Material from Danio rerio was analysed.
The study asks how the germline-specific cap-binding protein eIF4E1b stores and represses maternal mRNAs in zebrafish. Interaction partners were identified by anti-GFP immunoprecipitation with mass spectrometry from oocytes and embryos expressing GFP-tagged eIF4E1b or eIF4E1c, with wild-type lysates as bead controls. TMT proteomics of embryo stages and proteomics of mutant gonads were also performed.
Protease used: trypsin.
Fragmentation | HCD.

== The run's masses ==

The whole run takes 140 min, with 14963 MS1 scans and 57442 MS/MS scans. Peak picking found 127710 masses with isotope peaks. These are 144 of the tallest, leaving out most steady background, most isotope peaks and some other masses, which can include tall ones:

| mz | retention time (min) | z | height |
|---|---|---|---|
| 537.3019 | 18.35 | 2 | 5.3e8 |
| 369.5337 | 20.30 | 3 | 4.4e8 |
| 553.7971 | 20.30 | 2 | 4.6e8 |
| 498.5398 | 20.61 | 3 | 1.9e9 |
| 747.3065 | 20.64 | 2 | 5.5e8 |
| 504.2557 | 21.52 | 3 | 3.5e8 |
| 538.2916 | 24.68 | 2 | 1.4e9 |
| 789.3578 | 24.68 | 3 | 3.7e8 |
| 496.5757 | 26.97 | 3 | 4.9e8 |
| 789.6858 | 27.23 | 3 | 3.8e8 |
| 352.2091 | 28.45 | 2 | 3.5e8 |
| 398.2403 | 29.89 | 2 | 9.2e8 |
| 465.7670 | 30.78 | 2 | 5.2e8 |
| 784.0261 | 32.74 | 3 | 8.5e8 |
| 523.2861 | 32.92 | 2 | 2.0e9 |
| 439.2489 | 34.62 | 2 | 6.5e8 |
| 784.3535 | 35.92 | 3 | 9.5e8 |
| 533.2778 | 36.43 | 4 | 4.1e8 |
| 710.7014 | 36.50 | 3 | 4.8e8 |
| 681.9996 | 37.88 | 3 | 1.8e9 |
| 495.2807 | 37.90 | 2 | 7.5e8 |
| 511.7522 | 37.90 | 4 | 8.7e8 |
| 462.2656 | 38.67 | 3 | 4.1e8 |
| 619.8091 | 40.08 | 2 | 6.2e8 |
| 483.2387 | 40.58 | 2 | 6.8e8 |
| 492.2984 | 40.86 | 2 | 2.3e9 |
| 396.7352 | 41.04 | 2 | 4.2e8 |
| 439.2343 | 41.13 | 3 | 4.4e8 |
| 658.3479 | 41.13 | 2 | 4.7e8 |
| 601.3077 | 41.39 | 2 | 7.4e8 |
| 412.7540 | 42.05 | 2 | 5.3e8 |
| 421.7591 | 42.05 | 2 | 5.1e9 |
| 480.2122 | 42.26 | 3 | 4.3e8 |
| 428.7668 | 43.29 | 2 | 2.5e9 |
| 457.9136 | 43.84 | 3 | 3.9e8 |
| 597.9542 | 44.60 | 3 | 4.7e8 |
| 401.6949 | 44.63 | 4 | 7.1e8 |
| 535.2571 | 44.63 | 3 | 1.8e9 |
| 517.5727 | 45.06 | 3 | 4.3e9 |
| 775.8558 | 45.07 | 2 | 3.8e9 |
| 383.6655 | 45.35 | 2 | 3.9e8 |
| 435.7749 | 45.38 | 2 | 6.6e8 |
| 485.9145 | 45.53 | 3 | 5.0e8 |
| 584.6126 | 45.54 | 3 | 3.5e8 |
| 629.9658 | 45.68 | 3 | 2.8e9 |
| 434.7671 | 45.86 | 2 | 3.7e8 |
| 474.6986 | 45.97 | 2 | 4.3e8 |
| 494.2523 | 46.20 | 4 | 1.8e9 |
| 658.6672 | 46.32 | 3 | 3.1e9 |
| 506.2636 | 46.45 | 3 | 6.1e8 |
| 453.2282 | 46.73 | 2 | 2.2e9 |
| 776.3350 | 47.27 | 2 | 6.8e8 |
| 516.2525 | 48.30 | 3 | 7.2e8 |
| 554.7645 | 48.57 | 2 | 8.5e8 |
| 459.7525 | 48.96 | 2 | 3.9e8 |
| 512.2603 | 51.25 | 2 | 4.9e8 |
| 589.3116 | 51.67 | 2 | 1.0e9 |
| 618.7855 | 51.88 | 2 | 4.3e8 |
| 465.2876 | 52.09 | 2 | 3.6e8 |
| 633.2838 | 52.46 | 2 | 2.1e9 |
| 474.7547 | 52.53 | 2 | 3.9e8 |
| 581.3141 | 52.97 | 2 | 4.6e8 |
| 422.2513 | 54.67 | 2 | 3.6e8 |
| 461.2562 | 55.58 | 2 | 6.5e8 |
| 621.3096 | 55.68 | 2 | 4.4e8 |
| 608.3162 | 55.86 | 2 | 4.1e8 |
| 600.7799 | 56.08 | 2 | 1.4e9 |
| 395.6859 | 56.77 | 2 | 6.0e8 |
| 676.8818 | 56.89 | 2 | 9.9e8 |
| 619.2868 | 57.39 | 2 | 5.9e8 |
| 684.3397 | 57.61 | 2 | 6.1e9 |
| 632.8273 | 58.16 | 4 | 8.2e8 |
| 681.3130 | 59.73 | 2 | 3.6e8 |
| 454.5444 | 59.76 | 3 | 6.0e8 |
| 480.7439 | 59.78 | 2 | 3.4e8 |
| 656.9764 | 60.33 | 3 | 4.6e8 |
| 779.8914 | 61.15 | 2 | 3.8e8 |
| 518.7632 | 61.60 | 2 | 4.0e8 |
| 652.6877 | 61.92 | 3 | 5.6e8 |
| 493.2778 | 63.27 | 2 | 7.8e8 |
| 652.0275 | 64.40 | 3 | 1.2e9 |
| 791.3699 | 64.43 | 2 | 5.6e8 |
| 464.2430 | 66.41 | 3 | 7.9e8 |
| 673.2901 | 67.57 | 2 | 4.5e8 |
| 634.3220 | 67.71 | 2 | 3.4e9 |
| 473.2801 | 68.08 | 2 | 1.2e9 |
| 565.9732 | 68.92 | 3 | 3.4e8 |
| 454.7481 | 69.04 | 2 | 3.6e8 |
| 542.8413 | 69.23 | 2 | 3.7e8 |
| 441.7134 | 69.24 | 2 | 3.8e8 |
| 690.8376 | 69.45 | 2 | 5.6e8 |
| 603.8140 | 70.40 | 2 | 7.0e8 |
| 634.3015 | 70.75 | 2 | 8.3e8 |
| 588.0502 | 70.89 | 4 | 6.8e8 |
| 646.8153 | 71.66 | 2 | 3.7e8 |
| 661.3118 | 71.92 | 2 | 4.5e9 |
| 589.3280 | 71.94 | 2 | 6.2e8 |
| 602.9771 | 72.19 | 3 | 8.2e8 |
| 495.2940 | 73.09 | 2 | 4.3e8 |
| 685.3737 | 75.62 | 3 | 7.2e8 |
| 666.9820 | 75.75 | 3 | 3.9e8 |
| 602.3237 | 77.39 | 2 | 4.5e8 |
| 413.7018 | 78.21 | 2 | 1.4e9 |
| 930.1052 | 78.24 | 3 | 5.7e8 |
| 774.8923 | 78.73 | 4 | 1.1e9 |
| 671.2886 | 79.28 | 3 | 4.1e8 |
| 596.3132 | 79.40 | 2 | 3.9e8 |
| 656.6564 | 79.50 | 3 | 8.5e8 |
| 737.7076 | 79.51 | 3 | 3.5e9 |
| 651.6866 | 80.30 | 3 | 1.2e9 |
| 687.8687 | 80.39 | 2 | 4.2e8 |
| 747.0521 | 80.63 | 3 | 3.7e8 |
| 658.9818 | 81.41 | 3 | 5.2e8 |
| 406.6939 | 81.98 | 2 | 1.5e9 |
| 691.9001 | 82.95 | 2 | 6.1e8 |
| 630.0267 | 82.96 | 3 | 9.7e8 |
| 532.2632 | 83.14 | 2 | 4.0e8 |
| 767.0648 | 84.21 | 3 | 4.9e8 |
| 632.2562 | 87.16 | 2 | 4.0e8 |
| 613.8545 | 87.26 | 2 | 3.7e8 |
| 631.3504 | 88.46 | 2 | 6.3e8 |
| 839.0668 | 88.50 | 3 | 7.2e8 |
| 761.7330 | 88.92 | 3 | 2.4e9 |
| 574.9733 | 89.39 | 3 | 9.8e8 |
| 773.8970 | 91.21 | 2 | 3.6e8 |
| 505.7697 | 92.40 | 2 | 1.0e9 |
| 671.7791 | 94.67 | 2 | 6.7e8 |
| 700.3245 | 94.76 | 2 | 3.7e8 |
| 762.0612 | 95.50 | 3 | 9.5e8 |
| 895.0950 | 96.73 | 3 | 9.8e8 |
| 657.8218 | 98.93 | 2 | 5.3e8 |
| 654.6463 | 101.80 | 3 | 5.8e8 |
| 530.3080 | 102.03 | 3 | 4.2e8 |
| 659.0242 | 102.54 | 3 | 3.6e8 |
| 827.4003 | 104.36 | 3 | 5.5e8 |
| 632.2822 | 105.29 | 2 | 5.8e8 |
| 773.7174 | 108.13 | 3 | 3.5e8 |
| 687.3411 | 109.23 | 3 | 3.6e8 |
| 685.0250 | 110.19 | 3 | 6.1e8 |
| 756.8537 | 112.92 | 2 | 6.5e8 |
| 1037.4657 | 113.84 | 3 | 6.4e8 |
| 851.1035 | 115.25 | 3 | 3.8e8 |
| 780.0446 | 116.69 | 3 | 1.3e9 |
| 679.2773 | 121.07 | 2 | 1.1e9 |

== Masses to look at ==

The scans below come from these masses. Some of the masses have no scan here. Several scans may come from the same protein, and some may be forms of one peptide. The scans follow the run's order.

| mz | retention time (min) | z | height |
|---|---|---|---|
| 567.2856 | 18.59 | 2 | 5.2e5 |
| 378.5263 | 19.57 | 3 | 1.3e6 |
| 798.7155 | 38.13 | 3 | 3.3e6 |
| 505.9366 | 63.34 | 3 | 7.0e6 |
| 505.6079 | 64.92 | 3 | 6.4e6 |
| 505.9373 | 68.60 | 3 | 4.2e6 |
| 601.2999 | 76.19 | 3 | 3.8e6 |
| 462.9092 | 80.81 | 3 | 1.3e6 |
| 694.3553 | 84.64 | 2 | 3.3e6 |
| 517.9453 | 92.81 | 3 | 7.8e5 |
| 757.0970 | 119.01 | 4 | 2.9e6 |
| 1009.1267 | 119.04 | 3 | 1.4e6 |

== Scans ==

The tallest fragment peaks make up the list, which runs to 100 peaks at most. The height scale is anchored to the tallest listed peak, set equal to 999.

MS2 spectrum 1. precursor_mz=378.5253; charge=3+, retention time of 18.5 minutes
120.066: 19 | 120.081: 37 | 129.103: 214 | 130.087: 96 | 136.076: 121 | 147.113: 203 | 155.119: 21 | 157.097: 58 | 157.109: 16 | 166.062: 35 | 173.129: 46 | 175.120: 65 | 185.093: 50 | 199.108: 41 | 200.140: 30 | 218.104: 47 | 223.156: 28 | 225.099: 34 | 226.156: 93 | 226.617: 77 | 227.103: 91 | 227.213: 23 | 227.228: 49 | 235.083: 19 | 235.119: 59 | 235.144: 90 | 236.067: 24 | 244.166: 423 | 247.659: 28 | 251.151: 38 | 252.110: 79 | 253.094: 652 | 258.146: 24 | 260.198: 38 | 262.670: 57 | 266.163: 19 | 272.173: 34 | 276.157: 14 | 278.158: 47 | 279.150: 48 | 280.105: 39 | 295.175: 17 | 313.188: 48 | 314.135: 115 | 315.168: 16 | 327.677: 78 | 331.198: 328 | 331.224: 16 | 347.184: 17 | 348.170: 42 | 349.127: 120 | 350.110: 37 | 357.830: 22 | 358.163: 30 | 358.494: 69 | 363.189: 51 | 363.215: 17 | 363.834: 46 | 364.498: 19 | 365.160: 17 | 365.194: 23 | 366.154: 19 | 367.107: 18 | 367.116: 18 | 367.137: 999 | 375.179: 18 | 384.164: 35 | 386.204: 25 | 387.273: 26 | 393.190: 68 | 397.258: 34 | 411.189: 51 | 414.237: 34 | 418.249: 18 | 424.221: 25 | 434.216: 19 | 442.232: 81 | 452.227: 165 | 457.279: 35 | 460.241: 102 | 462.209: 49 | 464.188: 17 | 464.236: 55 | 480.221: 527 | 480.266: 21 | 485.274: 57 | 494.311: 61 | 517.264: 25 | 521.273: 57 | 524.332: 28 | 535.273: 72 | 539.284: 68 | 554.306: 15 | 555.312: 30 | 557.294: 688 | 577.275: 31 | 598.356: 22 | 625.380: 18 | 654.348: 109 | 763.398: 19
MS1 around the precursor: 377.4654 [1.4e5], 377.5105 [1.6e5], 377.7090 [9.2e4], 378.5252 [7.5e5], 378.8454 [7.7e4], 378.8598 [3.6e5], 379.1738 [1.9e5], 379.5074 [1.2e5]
Peak assignments: 147.113 is y1, 244.166 is y2, 331.198 is y3, 460.241 is y4, 557.294 is y5, 279.150 is y5(2+), 654.348 is y6, 327.677 is y6(2+), 253.094 is b2, 367.137 is b3, 480.221 is b4, 577.275 is b5, 129.103 is y1-18, 130.087 is y1-17, 226.156 is y2-18, 313.188 is y3-18, 157.097 is y3-18(2+), 442.232 is y4-18, 539.284 is y5-18, 235.083 is b2-18, 349.127 is b3-18, 350.110 is b3-17, 462.209 is b4-18, 225.099 is a2, 452.227 is a4, 185.093 is internal-SP, 199.108 is internal-PE-28, 227.103 is internal-PE, 252.110 is internal-HN, 314.135 is internal-PES, 365.194 is internal-HNI, 411.189 is internal-PPES
Call: DHNIPPESPK
Certainty: 0.99
Not ruled out: none
Protein: Myosin-10 isoform X1 (myh10, A0A8M3BA62)

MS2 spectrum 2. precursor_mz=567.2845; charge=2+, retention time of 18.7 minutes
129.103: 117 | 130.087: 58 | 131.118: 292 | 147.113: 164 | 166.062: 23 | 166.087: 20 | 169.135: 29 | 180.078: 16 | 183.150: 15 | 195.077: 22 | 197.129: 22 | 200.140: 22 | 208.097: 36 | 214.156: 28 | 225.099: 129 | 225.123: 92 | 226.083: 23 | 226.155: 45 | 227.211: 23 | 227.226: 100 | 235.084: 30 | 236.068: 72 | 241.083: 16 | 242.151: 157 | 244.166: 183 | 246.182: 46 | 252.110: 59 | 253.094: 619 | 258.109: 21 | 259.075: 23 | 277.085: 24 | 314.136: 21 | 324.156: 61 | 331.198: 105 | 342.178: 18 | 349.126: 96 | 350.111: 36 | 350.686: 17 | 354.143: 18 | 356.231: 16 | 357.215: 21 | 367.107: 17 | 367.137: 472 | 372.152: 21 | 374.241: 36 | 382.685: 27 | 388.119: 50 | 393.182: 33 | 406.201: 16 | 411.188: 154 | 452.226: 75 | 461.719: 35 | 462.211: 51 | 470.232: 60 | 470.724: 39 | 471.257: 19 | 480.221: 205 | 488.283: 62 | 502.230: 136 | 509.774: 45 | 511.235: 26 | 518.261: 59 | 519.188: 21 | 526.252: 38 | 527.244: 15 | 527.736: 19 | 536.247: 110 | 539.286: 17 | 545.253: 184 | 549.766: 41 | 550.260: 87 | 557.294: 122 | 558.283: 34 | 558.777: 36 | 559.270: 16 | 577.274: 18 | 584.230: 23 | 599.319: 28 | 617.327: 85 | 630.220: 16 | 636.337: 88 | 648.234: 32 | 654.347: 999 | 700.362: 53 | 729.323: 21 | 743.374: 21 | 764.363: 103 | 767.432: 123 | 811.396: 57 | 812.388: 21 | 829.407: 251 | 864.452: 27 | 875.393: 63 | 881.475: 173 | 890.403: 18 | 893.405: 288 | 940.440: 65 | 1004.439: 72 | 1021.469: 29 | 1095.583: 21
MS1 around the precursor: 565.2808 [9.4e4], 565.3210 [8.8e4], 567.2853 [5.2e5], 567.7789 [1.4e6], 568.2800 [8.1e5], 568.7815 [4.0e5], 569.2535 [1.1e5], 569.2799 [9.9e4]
Same neutral mass as scan 1, in a different charge state and at about the same time. The peaks in common include scan 1's b3, b4, b5, y1, y2, y3, y5 and y6.
Peak assignments: 147.113 is y1, 244.166 is y2, 331.198 is y3, 557.294 is y5, 654.347 is y6, 767.432 is y7, 881.475 is y8, 509.774 is y9(2+), 253.094 is b2, 367.137 is b3, 480.221 is b4, 577.274 is b5, 890.403 is b8, 129.103 is y1-18, 130.087 is y1-17, 226.155 is y2-18, 539.286 is y5-18, 636.337 is y6-18, 864.452 is y8-17, 235.084 is b2-18, 349.126 is b3-18, 350.111 is b3-17, 462.211 is b4-18, 393.182 is b7-18(2+), 225.099 is a2, 452.226 is a4, 558.283 is precursor-18(2+), 558.777 is precursor-17(2+), 252.110 is internal-HN, 314.136 is internal-PES, 324.156 is internal-PPE, 411.188 is internal-PPES
Call: DHNIPPESPK
Certainty: 0.99
Not ruled out: none
Protein: Myosin-10 isoform X1 (myh10, A0A8M3BA62)
Looks chimeric with: LQEM(+15.99)ENQVK, 2+, precursor 567.78. Ions: 242.151 is b2, 246.182 is y2, 374.241 is y3, 488.283 is y4, 617.327 is y5, 764.363 is y6, 893.405 is y7, 1021.469 is y8

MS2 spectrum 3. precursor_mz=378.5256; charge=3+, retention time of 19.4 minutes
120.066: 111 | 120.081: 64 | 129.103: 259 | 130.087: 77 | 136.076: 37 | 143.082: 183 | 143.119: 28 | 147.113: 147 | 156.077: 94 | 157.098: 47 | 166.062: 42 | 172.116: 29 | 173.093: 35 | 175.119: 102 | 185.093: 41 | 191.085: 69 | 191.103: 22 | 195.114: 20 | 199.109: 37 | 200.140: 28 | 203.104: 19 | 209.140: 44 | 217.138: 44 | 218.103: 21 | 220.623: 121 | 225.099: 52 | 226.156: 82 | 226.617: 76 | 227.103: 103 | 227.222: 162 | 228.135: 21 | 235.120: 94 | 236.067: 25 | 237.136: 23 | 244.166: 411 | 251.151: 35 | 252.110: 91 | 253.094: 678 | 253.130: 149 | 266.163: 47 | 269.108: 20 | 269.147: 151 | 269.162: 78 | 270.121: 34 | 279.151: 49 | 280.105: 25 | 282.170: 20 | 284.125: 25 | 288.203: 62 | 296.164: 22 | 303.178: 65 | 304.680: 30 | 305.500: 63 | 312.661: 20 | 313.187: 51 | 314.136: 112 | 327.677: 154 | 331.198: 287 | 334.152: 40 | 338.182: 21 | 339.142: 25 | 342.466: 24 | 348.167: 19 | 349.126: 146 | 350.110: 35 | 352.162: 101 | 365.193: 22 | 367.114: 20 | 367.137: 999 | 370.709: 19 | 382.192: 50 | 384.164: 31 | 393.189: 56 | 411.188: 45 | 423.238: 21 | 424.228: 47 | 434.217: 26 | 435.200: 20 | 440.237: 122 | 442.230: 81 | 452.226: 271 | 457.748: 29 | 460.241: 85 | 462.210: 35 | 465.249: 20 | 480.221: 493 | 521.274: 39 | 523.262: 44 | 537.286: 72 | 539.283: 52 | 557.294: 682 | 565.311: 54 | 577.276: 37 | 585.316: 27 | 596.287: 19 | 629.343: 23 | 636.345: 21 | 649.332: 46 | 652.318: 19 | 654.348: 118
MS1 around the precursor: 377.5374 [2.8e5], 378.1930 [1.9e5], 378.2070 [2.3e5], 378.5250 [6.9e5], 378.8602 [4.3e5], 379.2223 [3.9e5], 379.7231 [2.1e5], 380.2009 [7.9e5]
The same neutral mass as scan 2, in a different charge state. Recurring here: that scan's b3, b4, b5, y1, y2, y3, y5 and y6.
Peak assignments: 147.113 is y1, 244.166 is y2, 331.198 is y3, 460.241 is y4, 557.294 is y5, 279.151 is y5(2+), 654.348 is y6, 327.677 is y6(2+), 253.094 is b2, 367.137 is b3, 480.221 is b4, 577.276 is b5, 129.103 is y1-18, 130.087 is y1-17, 226.156 is y2-18, 313.187 is y3-18, 157.098 is y3-18(2+), 442.230 is y4-18, 539.283 is y5-18, 349.126 is b3-18, 350.110 is b3-17, 462.210 is b4-18, 225.099 is a2, 339.142 is a3, 452.226 is a4, 185.093 is internal-SP, 195.114 is internal-PP, 199.109 is internal-PE-28, 200.140 is internal-NI-28, 227.103 is internal-PE, 228.135 is internal-NI, 252.110 is internal-HN, 314.136 is internal-PES, 365.193 is internal-HNI, 411.188 is internal-PPES
Call: DHNIPPESPK
Certainty: 0.99
Not ruled out: none
Protein: Myosin-10 isoform X1 (myh10, A0A8M3BA62)
Looks chimeric with: MLHVDPHQR, 3+, precursor 378.20. Ions: 175.119 is y1, 303.178 is y2, 382.192 is b3, 440.237 is y3, 596.287 is b5, 652.318 is y5

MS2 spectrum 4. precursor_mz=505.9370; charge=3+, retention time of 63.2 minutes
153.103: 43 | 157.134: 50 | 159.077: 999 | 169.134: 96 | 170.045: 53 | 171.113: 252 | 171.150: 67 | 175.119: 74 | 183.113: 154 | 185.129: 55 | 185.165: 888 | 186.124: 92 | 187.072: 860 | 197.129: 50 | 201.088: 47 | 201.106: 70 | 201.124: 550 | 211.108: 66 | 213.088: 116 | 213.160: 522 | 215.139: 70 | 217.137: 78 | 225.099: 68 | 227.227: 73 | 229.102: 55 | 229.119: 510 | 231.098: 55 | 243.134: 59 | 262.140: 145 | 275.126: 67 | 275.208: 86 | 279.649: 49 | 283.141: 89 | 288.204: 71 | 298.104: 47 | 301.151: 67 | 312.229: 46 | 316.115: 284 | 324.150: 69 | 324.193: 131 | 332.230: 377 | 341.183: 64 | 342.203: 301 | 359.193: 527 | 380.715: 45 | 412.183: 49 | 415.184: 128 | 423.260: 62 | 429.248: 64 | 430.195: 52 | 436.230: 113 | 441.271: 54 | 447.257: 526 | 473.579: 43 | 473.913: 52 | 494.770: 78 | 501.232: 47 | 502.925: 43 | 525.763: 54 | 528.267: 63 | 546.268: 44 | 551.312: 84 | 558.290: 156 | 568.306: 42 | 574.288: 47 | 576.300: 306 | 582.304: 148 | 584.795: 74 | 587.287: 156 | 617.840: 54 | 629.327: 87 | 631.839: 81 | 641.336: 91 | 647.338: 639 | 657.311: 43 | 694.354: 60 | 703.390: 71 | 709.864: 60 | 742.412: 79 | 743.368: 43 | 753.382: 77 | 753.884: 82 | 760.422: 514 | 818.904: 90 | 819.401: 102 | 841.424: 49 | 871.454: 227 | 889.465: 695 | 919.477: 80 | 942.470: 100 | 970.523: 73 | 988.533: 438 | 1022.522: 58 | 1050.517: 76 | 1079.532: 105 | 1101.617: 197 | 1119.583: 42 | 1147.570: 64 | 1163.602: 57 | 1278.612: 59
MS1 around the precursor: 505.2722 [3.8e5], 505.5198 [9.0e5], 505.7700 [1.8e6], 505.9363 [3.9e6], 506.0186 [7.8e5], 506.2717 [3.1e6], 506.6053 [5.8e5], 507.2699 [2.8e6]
Peak assignments: 275.208 is y2, 332.230 is y3, 447.257 is y4, 576.300 is y5, 647.338 is y6, 760.422 is y7, 380.715 is y7(2+), 889.465 is y8, 988.533 is y9, 494.770 is y9(2+), 1101.617 is y10, 551.312 is y10(2+), 187.072 is b2, 316.115 is b3, 415.184 is b4, 528.267 is b5, 429.248 is y4-18, 558.290 is y5-18, 279.649 is y5-18(2+), 629.327 is y6-18, 742.412 is y7-18, 871.454 is y8-18, 436.230 is y8-18(2+), 970.523 is y9-18, 298.104 is b3-18, 159.077 is a2, 157.134 is internal-LA-28, 185.129 is internal-LA, 185.165 is internal-VL-28, 186.124 is internal-GK, 201.088 is internal-AE, 201.124 is internal-EV-28, 211.108 is internal-EV-18, 213.160 is internal-VL, 215.139 is internal-EL-28, 229.119 is internal-EV, 243.134 is internal-EL, 301.151 is internal-N(+0.98)GK, 312.229 is internal-VLV, 324.193 is internal-EVL-18, 342.203 is internal-EVL, 430.195 is internal-EN(+0.98)GK, 441.271 is internal-EVLV
Call: GEEVLVELAEN(+0.98)GKK
Certainty: 0.99
Not ruled out: none
Protein: Myosin-10 isoform X1 (myh10, A0A8M3BA62)

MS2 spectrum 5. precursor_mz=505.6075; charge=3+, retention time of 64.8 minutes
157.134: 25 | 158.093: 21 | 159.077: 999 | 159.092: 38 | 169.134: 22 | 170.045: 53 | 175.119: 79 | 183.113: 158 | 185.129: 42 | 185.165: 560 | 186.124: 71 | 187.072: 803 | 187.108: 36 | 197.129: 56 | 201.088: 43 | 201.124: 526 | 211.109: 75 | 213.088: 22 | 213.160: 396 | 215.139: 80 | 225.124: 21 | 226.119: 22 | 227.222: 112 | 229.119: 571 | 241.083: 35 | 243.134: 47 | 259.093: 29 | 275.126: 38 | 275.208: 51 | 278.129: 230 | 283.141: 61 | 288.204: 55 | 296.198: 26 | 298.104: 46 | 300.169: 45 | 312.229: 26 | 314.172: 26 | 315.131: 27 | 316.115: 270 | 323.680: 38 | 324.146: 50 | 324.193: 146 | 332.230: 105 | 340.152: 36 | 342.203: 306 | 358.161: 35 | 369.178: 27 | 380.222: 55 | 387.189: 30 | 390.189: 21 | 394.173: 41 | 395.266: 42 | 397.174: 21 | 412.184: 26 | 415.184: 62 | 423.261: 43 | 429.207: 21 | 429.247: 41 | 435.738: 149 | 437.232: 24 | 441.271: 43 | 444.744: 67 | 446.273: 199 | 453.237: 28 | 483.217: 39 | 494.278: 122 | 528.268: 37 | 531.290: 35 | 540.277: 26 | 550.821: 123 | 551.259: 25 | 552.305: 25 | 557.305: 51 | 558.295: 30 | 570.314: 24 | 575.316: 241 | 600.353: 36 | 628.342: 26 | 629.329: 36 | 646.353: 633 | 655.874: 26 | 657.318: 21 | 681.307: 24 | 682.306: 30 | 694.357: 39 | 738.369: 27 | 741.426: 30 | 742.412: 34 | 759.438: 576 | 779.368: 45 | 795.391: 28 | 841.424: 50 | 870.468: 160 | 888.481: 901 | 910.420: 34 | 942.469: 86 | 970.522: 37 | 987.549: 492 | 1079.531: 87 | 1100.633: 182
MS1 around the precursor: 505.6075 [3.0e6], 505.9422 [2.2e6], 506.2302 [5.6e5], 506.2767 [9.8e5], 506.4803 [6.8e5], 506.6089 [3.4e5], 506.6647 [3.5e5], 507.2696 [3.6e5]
Against scan 4, this peptide measures about 0.99 Da lighter. Recurring here: that scan's b2, b3, b4, b5, y2 and y3. Moved by the same mass, divided by the ion's charge: scan 4's y4 to 446.273, y5 to 575.316, y6 to 646.353, y7 to 759.438, y7(2+) to 380.222.
Peak assignments: 275.208 is y2, 332.230 is y3, 446.273 is y4, 575.316 is y5, 646.353 is y6, 323.680 is y6(2+), 759.438 is y7, 380.222 is y7(2+), 888.481 is y8, 444.744 is y8(2+), 987.549 is y9, 494.278 is y9(2+), 1100.633 is y10, 550.821 is y10(2+), 600.353 is y11(2+), 187.072 is b2, 316.115 is b3, 415.184 is b4, 528.268 is b5, 429.247 is y4-17, 557.305 is y5-18, 558.295 is y5-17, 628.342 is y6-18, 629.329 is y6-17, 741.426 is y7-18, 742.412 is y7-17, 870.468 is y8-18, 435.738 is y8-18(2+), 970.522 is y9-17, 655.874 is y12-18(2+), 298.104 is b3-18, 397.174 is b4-18, 738.369 is b7-18, 159.077 is a2, 387.189 is a4, 157.134 is internal-LA-28, 185.129 is internal-LA, 185.165 is internal-VL-28, 186.124 is internal-GK, 201.088 is internal-AE, 201.124 is internal-EV-28, 211.109 is internal-EV-18, 213.160 is internal-VL, 215.139 is internal-EL-28, 225.124 is internal-EL-18, 229.119 is internal-EV, 241.083 is internal-EE-18, 243.134 is internal-EL, 259.093 is internal-EE, 300.169 is internal-NGK, 312.229 is internal-VLV, 314.172 is internal-ELA, 315.131 is internal-AEN, 324.193 is internal-EVL-18, 340.152 is internal-EEV-18, 342.203 is internal-EVL, 358.161 is internal-EEV, 429.207 is internal-ENGK, 441.271 is internal-EVLV
Call: GEEVLVELAENGKK
Certainty: 0.99
Not ruled out: none
Protein: Myosin-10 isoform X1 (myh10, A0A8M3BA62)

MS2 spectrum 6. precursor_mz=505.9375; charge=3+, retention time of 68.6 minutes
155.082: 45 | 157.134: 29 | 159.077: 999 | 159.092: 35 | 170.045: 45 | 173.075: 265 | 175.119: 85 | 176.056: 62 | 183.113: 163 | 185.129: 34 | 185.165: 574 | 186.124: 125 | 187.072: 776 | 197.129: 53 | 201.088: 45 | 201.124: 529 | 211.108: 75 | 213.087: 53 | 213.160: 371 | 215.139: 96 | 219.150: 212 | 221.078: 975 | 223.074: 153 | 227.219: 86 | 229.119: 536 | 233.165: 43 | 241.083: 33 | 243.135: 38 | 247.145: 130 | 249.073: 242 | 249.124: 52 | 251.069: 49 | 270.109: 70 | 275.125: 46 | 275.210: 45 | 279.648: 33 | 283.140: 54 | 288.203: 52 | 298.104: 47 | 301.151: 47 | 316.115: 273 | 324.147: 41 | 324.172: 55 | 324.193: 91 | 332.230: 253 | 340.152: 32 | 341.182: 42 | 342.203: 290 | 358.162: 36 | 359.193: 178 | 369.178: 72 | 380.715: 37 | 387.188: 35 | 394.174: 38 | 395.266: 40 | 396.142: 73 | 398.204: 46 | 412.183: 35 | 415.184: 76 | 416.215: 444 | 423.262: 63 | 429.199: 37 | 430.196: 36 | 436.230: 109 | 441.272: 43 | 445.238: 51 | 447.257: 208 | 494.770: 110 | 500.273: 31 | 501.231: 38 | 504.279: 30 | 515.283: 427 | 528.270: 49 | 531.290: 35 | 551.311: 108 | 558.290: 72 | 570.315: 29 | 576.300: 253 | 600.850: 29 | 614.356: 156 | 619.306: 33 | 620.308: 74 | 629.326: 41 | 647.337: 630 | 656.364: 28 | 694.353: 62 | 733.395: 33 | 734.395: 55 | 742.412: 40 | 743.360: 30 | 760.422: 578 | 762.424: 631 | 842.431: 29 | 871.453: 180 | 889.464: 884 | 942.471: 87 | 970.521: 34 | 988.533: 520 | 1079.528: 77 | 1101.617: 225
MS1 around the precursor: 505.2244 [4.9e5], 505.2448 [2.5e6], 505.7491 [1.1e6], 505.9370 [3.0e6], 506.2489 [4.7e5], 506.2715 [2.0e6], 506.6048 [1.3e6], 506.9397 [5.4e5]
Same precursor as scan 4, but 5 min later. Recurring here: that scan's y6, y7, y7(2+), y8, y9, y9(2+), y10 and y10(2+).
Peak assignments: 275.210 is y2, 332.230 is y3, 447.257 is y4, 576.300 is y5, 647.337 is y6, 324.172 is y6(2+), 760.422 is y7, 380.715 is y7(2+), 889.464 is y8, 445.238 is y8(2+), 988.533 is y9, 494.770 is y9(2+), 1101.617 is y10, 551.311 is y10(2+), 600.850 is y11(2+), 187.072 is b2, 316.115 is b3, 415.184 is b4, 528.270 is b5, 558.290 is y5-18, 279.648 is y5-18(2+), 629.326 is y6-18, 742.412 is y7-18, 871.453 is y8-18, 436.230 is y8-18(2+), 970.521 is y9-18, 656.364 is y12-18(2+), 298.104 is b3-18, 159.077 is a2, 387.188 is a4, 500.273 is a5, 157.134 is internal-LA-28, 185.129 is internal-LA, 185.165 is internal-VL-28, 186.124 is internal-GK, 201.088 is internal-AE, 201.124 is internal-EV-28, 211.108 is internal-EV-18, 213.160 is internal-VL, 215.139 is internal-EL-28, 229.119 is internal-EV, 243.135 is internal-EL, 301.151 is internal-N(+0.98)GK, 324.193 is internal-EVL-18, 340.152 is internal-EEV-18, 342.203 is internal-EVL, 358.162 is internal-EEV, 429.199 is internal-LAEN(+0.98), 430.196 is internal-EN(+0.98)GK, 441.272 is internal-EVLV
Call: GEEVLVELAEN(+0.98)GKK
Certainty: 0.99
Not ruled out: none
Protein: Myosin-10 isoform X1 (myh10, A0A8M3BA62)

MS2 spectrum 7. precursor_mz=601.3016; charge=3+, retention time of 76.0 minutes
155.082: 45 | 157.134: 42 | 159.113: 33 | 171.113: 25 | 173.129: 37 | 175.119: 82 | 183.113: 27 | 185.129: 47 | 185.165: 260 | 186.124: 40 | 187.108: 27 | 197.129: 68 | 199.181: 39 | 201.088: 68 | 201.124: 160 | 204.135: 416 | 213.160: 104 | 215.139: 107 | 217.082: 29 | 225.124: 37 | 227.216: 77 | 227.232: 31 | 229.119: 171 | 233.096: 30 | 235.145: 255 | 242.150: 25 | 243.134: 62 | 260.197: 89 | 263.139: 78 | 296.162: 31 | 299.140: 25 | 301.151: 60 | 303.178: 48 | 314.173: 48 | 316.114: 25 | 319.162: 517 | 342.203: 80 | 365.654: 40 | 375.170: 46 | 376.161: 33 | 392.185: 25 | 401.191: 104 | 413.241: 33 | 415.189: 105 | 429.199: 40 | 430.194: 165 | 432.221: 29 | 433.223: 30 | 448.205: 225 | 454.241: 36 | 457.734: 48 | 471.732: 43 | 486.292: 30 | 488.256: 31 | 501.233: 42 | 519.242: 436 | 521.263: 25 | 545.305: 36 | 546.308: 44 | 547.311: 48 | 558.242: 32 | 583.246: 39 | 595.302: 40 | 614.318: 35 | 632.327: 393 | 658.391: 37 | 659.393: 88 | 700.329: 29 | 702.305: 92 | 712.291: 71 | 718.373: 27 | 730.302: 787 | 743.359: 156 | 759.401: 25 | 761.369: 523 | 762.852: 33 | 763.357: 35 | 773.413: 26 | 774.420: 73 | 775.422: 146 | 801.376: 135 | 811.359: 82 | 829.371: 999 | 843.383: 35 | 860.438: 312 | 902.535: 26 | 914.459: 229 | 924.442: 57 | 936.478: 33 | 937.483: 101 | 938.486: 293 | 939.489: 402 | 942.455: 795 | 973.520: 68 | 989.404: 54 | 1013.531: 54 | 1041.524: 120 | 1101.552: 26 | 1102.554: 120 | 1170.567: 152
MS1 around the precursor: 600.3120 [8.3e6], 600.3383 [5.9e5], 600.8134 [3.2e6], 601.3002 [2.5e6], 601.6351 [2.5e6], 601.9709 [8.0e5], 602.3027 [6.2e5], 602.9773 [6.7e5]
Peak assignments: 204.135 is y2, 319.162 is y3, 448.205 is y4, 519.242 is y5, 632.327 is y6, 761.369 is y7, 860.438 is y8, 973.520 is y9, 730.302 is b6, 365.654 is b6(2+), 829.371 is b7, 942.455 is b8, 471.732 is b8(2+), 1041.524 is b9, 521.263 is b9(2+), 1170.567 is b10, 186.124 is y2-18, 187.108 is y2-17, 301.151 is y3-18, 430.194 is y4-18, 501.233 is y5-18, 614.318 is y6-18, 743.359 is y7-18, 583.246 is b5-18, 712.291 is b6-18, 811.359 is b7-18, 924.442 is b8-18, 702.305 is a6, 801.376 is a7, 914.459 is a8, 1013.531 is a9, 595.302 is precursor-18(3+), 157.134 is internal-LA-28, 185.129 is internal-LA, 185.165 is internal-VL-28, 201.088 is internal-AE, 201.124 is internal-EV-28, 213.160 is internal-VL, 215.139 is internal-EL-28, 225.124 is internal-EL-18, 229.119 is internal-EV, 243.134 is internal-EL, 296.162 is internal-ELA-18, 314.173 is internal-ELA, 316.114 is internal-GEE, 342.203 is internal-EVL, 413.241 is internal-VELA, 429.199 is internal-LAEN(+0.98)
Call: EERGEEVLVELAEN(+0.98)GK
Certainty: 0.99
Not ruled out: none
Protein: Myosin-10 isoform X1 (myh10, A0A8M3BA62)

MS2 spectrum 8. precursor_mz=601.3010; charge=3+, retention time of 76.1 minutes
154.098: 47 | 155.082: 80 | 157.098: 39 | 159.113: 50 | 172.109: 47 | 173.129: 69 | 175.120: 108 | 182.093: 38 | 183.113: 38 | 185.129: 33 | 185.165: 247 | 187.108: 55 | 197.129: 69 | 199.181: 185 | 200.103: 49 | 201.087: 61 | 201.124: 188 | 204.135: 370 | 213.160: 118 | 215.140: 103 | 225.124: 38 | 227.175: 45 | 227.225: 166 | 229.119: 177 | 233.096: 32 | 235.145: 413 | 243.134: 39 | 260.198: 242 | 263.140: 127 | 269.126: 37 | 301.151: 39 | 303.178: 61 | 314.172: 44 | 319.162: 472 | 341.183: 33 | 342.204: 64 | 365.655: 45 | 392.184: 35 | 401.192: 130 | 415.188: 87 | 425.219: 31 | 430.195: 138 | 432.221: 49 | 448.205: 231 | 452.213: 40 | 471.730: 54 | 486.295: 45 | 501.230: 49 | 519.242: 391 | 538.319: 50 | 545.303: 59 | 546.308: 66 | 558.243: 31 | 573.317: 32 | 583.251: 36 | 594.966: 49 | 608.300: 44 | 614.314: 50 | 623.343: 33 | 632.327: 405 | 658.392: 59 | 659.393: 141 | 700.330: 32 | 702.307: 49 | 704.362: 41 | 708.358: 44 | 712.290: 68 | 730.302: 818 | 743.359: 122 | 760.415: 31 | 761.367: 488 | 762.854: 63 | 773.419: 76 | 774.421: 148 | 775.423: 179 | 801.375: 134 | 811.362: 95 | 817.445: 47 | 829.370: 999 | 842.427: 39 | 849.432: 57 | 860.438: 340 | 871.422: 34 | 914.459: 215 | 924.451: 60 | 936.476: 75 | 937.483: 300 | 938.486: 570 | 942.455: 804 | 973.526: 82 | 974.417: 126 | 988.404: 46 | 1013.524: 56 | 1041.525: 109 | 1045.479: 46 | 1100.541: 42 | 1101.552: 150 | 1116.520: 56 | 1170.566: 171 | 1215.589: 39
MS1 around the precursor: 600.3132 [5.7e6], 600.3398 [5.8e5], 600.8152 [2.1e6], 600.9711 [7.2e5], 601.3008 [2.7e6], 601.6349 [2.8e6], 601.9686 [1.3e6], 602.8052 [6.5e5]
The same precursor as scan 7 and at about the same time. The peaks in common include that scan's y2, y3, y4, y5, y6, y7, y8 and y9.
Peak assignments: 204.135 is y2, 319.162 is y3, 448.205 is y4, 519.242 is y5, 632.327 is y6, 761.367 is y7, 860.438 is y8, 973.526 is y9, 730.302 is b6, 365.655 is b6(2+), 829.370 is b7, 942.455 is b8, 471.730 is b8(2+), 1041.525 is b9, 1170.566 is b10, 187.108 is y2-17, 301.151 is y3-18, 430.195 is y4-18, 501.230 is y5-18, 614.314 is y6-18, 743.359 is y7-18, 842.427 is y8-18, 583.251 is b5-18, 712.290 is b6-18, 811.362 is b7-18, 924.451 is b8-18, 702.307 is a6, 801.375 is a7, 914.459 is a8, 1013.524 is a9, 185.129 is internal-LA, 185.165 is internal-VL-28, 201.087 is internal-AE, 201.124 is internal-EV-28, 213.160 is internal-VL, 215.140 is internal-EL-28, 225.124 is internal-EL-18, 229.119 is internal-EV, 243.134 is internal-EL, 314.172 is internal-ELA, 342.204 is internal-EVL
Call: EERGEEVLVELAEN(+0.98)GK
Certainty: 0.99
Not ruled out: none
Protein: Myosin-10 isoform X1 (myh10, A0A8M3BA62)

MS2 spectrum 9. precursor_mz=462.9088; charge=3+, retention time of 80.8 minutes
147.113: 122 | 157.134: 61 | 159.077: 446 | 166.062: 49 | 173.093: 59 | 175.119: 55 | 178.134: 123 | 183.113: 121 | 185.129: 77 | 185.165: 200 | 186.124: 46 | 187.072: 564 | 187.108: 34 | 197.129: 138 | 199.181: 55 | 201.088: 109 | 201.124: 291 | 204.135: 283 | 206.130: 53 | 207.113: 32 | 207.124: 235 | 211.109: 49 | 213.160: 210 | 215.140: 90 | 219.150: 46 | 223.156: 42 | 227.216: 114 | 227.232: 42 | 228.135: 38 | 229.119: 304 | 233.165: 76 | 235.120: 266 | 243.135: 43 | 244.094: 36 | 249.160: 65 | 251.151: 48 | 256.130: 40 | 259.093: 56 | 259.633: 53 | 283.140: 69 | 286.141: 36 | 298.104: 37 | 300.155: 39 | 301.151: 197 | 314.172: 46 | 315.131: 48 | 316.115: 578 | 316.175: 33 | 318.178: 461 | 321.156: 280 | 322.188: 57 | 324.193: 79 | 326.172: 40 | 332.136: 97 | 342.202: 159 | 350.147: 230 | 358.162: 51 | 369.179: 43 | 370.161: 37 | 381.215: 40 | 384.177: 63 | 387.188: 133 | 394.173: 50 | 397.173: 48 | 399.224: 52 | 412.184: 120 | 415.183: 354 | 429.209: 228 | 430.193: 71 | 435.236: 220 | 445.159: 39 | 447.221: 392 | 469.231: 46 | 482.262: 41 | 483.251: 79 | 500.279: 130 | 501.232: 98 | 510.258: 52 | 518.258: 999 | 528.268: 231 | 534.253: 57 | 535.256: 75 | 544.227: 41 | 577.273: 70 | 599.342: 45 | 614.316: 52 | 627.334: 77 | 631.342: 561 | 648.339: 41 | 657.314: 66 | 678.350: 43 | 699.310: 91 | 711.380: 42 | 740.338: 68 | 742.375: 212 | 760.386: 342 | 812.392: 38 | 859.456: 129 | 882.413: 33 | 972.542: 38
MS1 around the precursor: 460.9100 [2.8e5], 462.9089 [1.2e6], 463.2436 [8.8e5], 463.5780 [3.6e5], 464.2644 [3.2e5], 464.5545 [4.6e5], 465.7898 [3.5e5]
Relative to scan 5, the neutral mass is about 128.10 Da lighter. Shared peaks include that scan's b2, b3, b4 and b5. Shifted by that mass: scan 5's y2 to 147.113 (y1 here), y3 to 204.135 (y2 here), y4 to 318.178 (y3 here), y5 to 447.221 (y4 here), y6 to 518.258 (y5 here).
Peak assignments: 147.113 is y1, 204.135 is y2, 318.178 is y3, 447.221 is y4, 518.258 is y5, 259.633 is y5(2+), 631.342 is y6, 316.175 is y6(2+), 760.386 is y7, 859.456 is y8, 972.542 is y9, 187.072 is b2, 316.115 is b3, 415.183 is b4, 528.268 is b5, 627.334 is b6, 186.124 is y2-18, 187.108 is y2-17, 301.151 is y3-17, 429.209 is y4-18, 430.193 is y4-17, 501.232 is y5-17, 614.316 is y6-17, 742.375 is y7-18, 298.104 is b3-18, 397.173 is b4-18, 510.258 is b5-18, 159.077 is a2, 387.188 is a4, 599.342 is a6, 157.134 is internal-LA-28, 173.093 is internal-AE-28, 185.129 is internal-LA, 185.165 is internal-VL-28, 201.088 is internal-AE, 201.124 is internal-EV-28, 211.109 is internal-EV-18, 213.160 is internal-VL, 215.140 is internal-EL-28, 229.119 is internal-EV, 243.135 is internal-EL, 244.094 is internal-EN, 259.093 is internal-EE, 314.172 is internal-ELA, 315.131 is internal-AEN, 324.193 is internal-EVL-18, 342.202 is internal-EVL, 358.162 is internal-EEV
Call: GEEVLVELAENGK
Certainty: 0.99
Not ruled out: none
Protein: Myosin-10 isoform X1 (myh10, A0A8M3BA62)

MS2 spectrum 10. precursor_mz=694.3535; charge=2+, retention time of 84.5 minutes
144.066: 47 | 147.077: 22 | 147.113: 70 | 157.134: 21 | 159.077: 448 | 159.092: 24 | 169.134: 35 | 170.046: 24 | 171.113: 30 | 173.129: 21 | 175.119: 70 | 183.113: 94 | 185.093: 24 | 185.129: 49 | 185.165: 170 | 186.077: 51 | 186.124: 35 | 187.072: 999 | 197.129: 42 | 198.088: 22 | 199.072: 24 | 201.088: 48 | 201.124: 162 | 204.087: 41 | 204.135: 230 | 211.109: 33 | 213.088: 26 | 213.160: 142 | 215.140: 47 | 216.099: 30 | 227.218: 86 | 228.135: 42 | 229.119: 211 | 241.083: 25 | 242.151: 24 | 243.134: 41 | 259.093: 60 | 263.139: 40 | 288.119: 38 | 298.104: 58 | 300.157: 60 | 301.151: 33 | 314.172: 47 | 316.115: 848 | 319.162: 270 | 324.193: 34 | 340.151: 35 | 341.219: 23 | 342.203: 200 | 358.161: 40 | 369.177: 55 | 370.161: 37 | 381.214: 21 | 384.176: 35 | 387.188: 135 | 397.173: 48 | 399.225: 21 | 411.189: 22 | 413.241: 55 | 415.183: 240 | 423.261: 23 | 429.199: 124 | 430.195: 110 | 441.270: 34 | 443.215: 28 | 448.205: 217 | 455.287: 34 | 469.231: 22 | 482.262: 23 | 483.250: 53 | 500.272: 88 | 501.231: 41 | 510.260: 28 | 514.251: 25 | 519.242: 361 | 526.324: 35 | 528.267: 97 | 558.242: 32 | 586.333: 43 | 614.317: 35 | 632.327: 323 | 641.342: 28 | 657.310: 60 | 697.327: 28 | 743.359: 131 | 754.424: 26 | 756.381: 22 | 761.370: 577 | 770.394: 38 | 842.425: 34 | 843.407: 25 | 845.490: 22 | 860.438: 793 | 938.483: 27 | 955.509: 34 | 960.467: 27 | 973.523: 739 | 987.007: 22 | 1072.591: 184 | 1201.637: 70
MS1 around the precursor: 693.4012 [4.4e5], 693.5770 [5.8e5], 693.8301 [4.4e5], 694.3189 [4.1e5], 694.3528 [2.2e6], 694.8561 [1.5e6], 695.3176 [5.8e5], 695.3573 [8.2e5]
Compared with scan 9, the neutral mass is about 0.99 Da heavier. Shared peaks include scan 9's b2, b3, b4, b5, y1 and y2. Moved by the same mass: that scan's y3 to 319.162, y4 to 448.205, y5 to 519.242, y6 to 632.327, y7 to 761.370.
Peak assignments: 147.113 is y1, 204.135 is y2, 319.162 is y3, 448.205 is y4, 519.242 is y5, 632.327 is y6, 761.370 is y7, 860.438 is y8, 973.523 is y9, 1072.591 is y10, 1201.637 is y11, 187.072 is b2, 316.115 is b3, 415.183 is b4, 528.267 is b5, 756.381 is b7, 186.124 is y2-18, 301.151 is y3-18, 430.195 is y4-18, 501.231 is y5-18, 614.317 is y6-18, 743.359 is y7-18, 842.425 is y8-18, 843.407 is y8-17, 955.509 is y9-18, 298.104 is b3-18, 397.173 is b4-18, 510.260 is b5-18, 159.077 is a2, 288.119 is a3, 387.188 is a4, 500.272 is a5, 157.134 is internal-LA-28, 185.129 is internal-LA, 185.165 is internal-VL-28, 201.088 is internal-AE, 201.124 is internal-EV-28, 211.109 is internal-EV-18, 213.160 is internal-VL, 215.140 is internal-EL-28, 229.119 is internal-EV, 241.083 is internal-EE-18, 243.134 is internal-EL, 259.093 is internal-EE, 314.172 is internal-ELA, 324.193 is internal-EVL-18, 340.151 is internal-EEV-18, 342.203 is internal-EVL, 358.161 is internal-EEV, 413.241 is internal-VELA, 429.199 is internal-LAEN(+0.98), 441.270 is internal-EVLV, 443.215 is internal-ELAE, 455.287 is internal-LVEL
Call: GEEVLVELAEN(+0.98)GK
Certainty: 0.99
Not ruled out: none
Protein: Myosin-10 isoform X1 (myh10, A0A8M3BA62)

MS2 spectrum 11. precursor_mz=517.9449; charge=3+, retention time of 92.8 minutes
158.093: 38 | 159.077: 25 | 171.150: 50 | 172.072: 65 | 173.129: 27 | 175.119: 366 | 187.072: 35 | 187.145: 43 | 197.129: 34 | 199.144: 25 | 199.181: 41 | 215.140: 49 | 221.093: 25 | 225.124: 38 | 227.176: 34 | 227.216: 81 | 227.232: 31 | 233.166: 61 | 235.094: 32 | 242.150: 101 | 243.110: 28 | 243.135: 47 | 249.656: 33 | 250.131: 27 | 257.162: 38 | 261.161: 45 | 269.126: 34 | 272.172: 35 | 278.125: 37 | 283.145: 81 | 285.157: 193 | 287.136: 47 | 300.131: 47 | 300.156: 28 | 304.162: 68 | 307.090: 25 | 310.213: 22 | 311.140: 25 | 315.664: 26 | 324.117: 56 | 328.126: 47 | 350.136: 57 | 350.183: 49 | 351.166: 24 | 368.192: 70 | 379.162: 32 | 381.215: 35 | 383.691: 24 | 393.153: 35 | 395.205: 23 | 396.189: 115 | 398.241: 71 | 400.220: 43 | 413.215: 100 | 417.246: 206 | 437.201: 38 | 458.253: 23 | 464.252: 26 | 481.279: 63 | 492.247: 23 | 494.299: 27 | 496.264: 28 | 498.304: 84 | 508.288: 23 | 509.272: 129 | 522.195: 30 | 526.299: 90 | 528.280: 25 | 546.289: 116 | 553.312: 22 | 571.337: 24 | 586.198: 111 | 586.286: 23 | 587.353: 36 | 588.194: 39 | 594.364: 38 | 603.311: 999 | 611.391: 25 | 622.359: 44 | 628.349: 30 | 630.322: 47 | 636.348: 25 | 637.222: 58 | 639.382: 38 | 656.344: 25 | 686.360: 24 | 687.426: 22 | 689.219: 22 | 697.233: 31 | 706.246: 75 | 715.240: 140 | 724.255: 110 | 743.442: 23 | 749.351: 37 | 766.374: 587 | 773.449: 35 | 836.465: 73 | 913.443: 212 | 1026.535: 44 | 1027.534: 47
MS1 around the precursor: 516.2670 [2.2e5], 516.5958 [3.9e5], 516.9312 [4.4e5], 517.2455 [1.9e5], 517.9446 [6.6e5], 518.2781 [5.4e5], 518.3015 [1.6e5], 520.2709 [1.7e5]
Peak assignments: 175.119 is y1, 304.162 is y2, 417.246 is y3, 546.289 is y4, 603.311 is y5, 766.374 is y6, 383.691 is y6(2+), 913.443 is y7, 1026.535 is y8, 242.150 is b2, 413.215 is b4, 526.299 is b5, 639.382 is b6, 158.093 is y1-17, 287.136 is y2-17, 400.220 is y3-17, 528.280 is y4-18, 586.286 is y5-17, 749.351 is y6-17, 225.124 is b2-17, 395.205 is b4-18, 396.189 is b4-17, 508.288 is b5-18, 509.272 is b5-17, 622.359 is b6-17, 498.304 is a5, 611.391 is a6, 159.077 is internal-GE-28, 172.072 is internal-NG, 187.072 is internal-GE, 199.181 is internal-IL-28, 215.140 is internal-EL-28, 221.093 is internal-YG, 227.176 is internal-IL, 233.166 is internal-LF-28, 243.110 is internal-QN, 243.135 is internal-EL, 261.161 is internal-LF, 283.145 is internal-FY-28, 285.157 is internal-NGI, 300.131 is internal-QNG, 300.156 is internal-GEL, 311.140 is internal-FY, 350.136 is internal-YGE, 398.241 is internal-NGIL, 1027.534 is y8 iso1
Call: LQNGILFYGELER
Certainty: 0.99
Not ruled out: none
Protein: Myosin-10 isoform X1 (myh10, A0A8M3BA62)

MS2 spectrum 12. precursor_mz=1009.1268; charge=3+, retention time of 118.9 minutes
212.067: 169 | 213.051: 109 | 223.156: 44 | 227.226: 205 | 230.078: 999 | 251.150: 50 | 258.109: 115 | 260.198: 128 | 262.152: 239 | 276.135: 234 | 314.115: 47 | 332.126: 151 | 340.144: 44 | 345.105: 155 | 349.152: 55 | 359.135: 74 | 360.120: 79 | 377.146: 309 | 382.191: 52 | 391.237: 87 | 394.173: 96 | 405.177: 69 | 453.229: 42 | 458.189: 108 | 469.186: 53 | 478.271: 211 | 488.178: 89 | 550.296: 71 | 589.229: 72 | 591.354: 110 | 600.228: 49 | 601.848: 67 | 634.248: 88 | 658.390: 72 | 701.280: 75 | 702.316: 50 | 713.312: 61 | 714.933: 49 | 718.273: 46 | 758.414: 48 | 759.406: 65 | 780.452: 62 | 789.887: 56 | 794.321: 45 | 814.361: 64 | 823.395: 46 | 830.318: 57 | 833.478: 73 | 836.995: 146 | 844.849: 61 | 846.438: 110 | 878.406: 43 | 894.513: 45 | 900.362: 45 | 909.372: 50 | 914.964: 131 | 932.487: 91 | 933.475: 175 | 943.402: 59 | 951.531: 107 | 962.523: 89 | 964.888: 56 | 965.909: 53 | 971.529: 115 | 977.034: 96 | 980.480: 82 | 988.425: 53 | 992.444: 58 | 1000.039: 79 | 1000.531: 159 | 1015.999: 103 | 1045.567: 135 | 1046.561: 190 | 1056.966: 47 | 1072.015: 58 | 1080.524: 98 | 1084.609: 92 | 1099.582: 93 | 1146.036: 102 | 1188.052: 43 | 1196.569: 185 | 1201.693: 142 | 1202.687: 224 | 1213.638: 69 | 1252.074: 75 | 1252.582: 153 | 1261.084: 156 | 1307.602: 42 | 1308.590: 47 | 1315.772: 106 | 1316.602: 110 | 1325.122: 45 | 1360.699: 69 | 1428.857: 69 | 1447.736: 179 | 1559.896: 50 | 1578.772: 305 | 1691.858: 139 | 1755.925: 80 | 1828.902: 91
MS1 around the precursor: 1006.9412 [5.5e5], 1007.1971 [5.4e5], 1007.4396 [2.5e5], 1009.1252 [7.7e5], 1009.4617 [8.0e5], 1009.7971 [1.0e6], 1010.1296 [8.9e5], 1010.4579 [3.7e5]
Peak assignments: 260.198 is y2, 391.237 is y3, 478.271 is y4, 591.354 is y5, 833.478 is y7, 962.523 is y8, 1099.582 is y9, 550.296 is y9(2+), 1213.638 is y10, 1360.699 is y11, 1447.736 is y12, 1578.772 is y13, 789.887 is y13(2+), 1691.858 is y14, 846.438 is y14(2+), 1828.902 is y15, 914.964 is y15(2+), 980.480 is y16(2+), 1015.999 is y17(2+), 1080.524 is y18(2+), 1146.036 is y19(2+), 1196.569 is y20(2+), 1261.084 is y21(2+), 1325.122 is y22(2+), 230.078 is b2, 377.146 is b3, 634.248 is b5, 1072.015 is y18-17(2+), 1188.052 is y20-17(2+), 1252.074 is y21-18(2+), 1252.582 is y21-17(2+), 1316.602 is y22-17(2+), 212.067 is b2-18, 213.051 is b2-17, 359.135 is b3-18, 360.120 is b3-17, 488.178 is b4-17, 718.273 is b6-17, 349.152 is a3, 223.156 is internal-HI-28, 251.150 is internal-HI, 258.109 is internal-QE, 276.135 is internal-FQ, 332.126 is internal-MEA, 340.144 is internal-AMH, 382.191 is internal-MHI, 405.177 is internal-FQE, 453.229 is internal-AMHI, 469.186 is internal-EAMH
Call: DNFQETMEAMHIMSFNHEEILSMLK
Certainty: 0.99
Not ruled out: none
Protein: Myosin-10 isoform X1 (myh10, A0A8M3BA62)

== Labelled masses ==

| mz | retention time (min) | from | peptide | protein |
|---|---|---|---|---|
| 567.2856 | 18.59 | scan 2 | DHNIPPESPK | myh10 |
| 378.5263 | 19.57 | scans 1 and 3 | DHNIPPESPK | myh10 |
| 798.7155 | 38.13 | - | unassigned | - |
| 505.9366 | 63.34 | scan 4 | GEEVLVELAEN(+0.98)GKK | myh10 |
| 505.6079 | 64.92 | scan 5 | GEEVLVELAENGKK | myh10 |
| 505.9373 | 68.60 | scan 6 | GEEVLVELAEN(+0.98)GKK | myh10 |
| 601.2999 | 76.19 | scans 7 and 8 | EERGEEVLVELAEN(+0.98)GK | myh10 |
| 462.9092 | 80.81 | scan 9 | GEEVLVELAENGK | myh10 |
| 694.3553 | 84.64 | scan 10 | GEEVLVELAEN(+0.98)GK | myh10 |
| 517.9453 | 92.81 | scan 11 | LQNGILFYGELER | myh10 |
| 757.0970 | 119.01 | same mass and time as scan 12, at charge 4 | DNFQETMEAMHIMSFNHEEILSMLK | myh10 |
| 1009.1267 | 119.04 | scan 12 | DNFQETMEAMHIMSFNHEEILSMLK | myh10 |

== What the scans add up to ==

- Scans 1, 2, 3, 4, 5, 6, 7, 8, 9, 10, 11 and 12: 6 peptides of Myosin-10 isoform X1 (myh10, A0A8M3BA62). These scans cover residues 55-71, 210-219, 223-235 and 343-367 of its 2014 residues.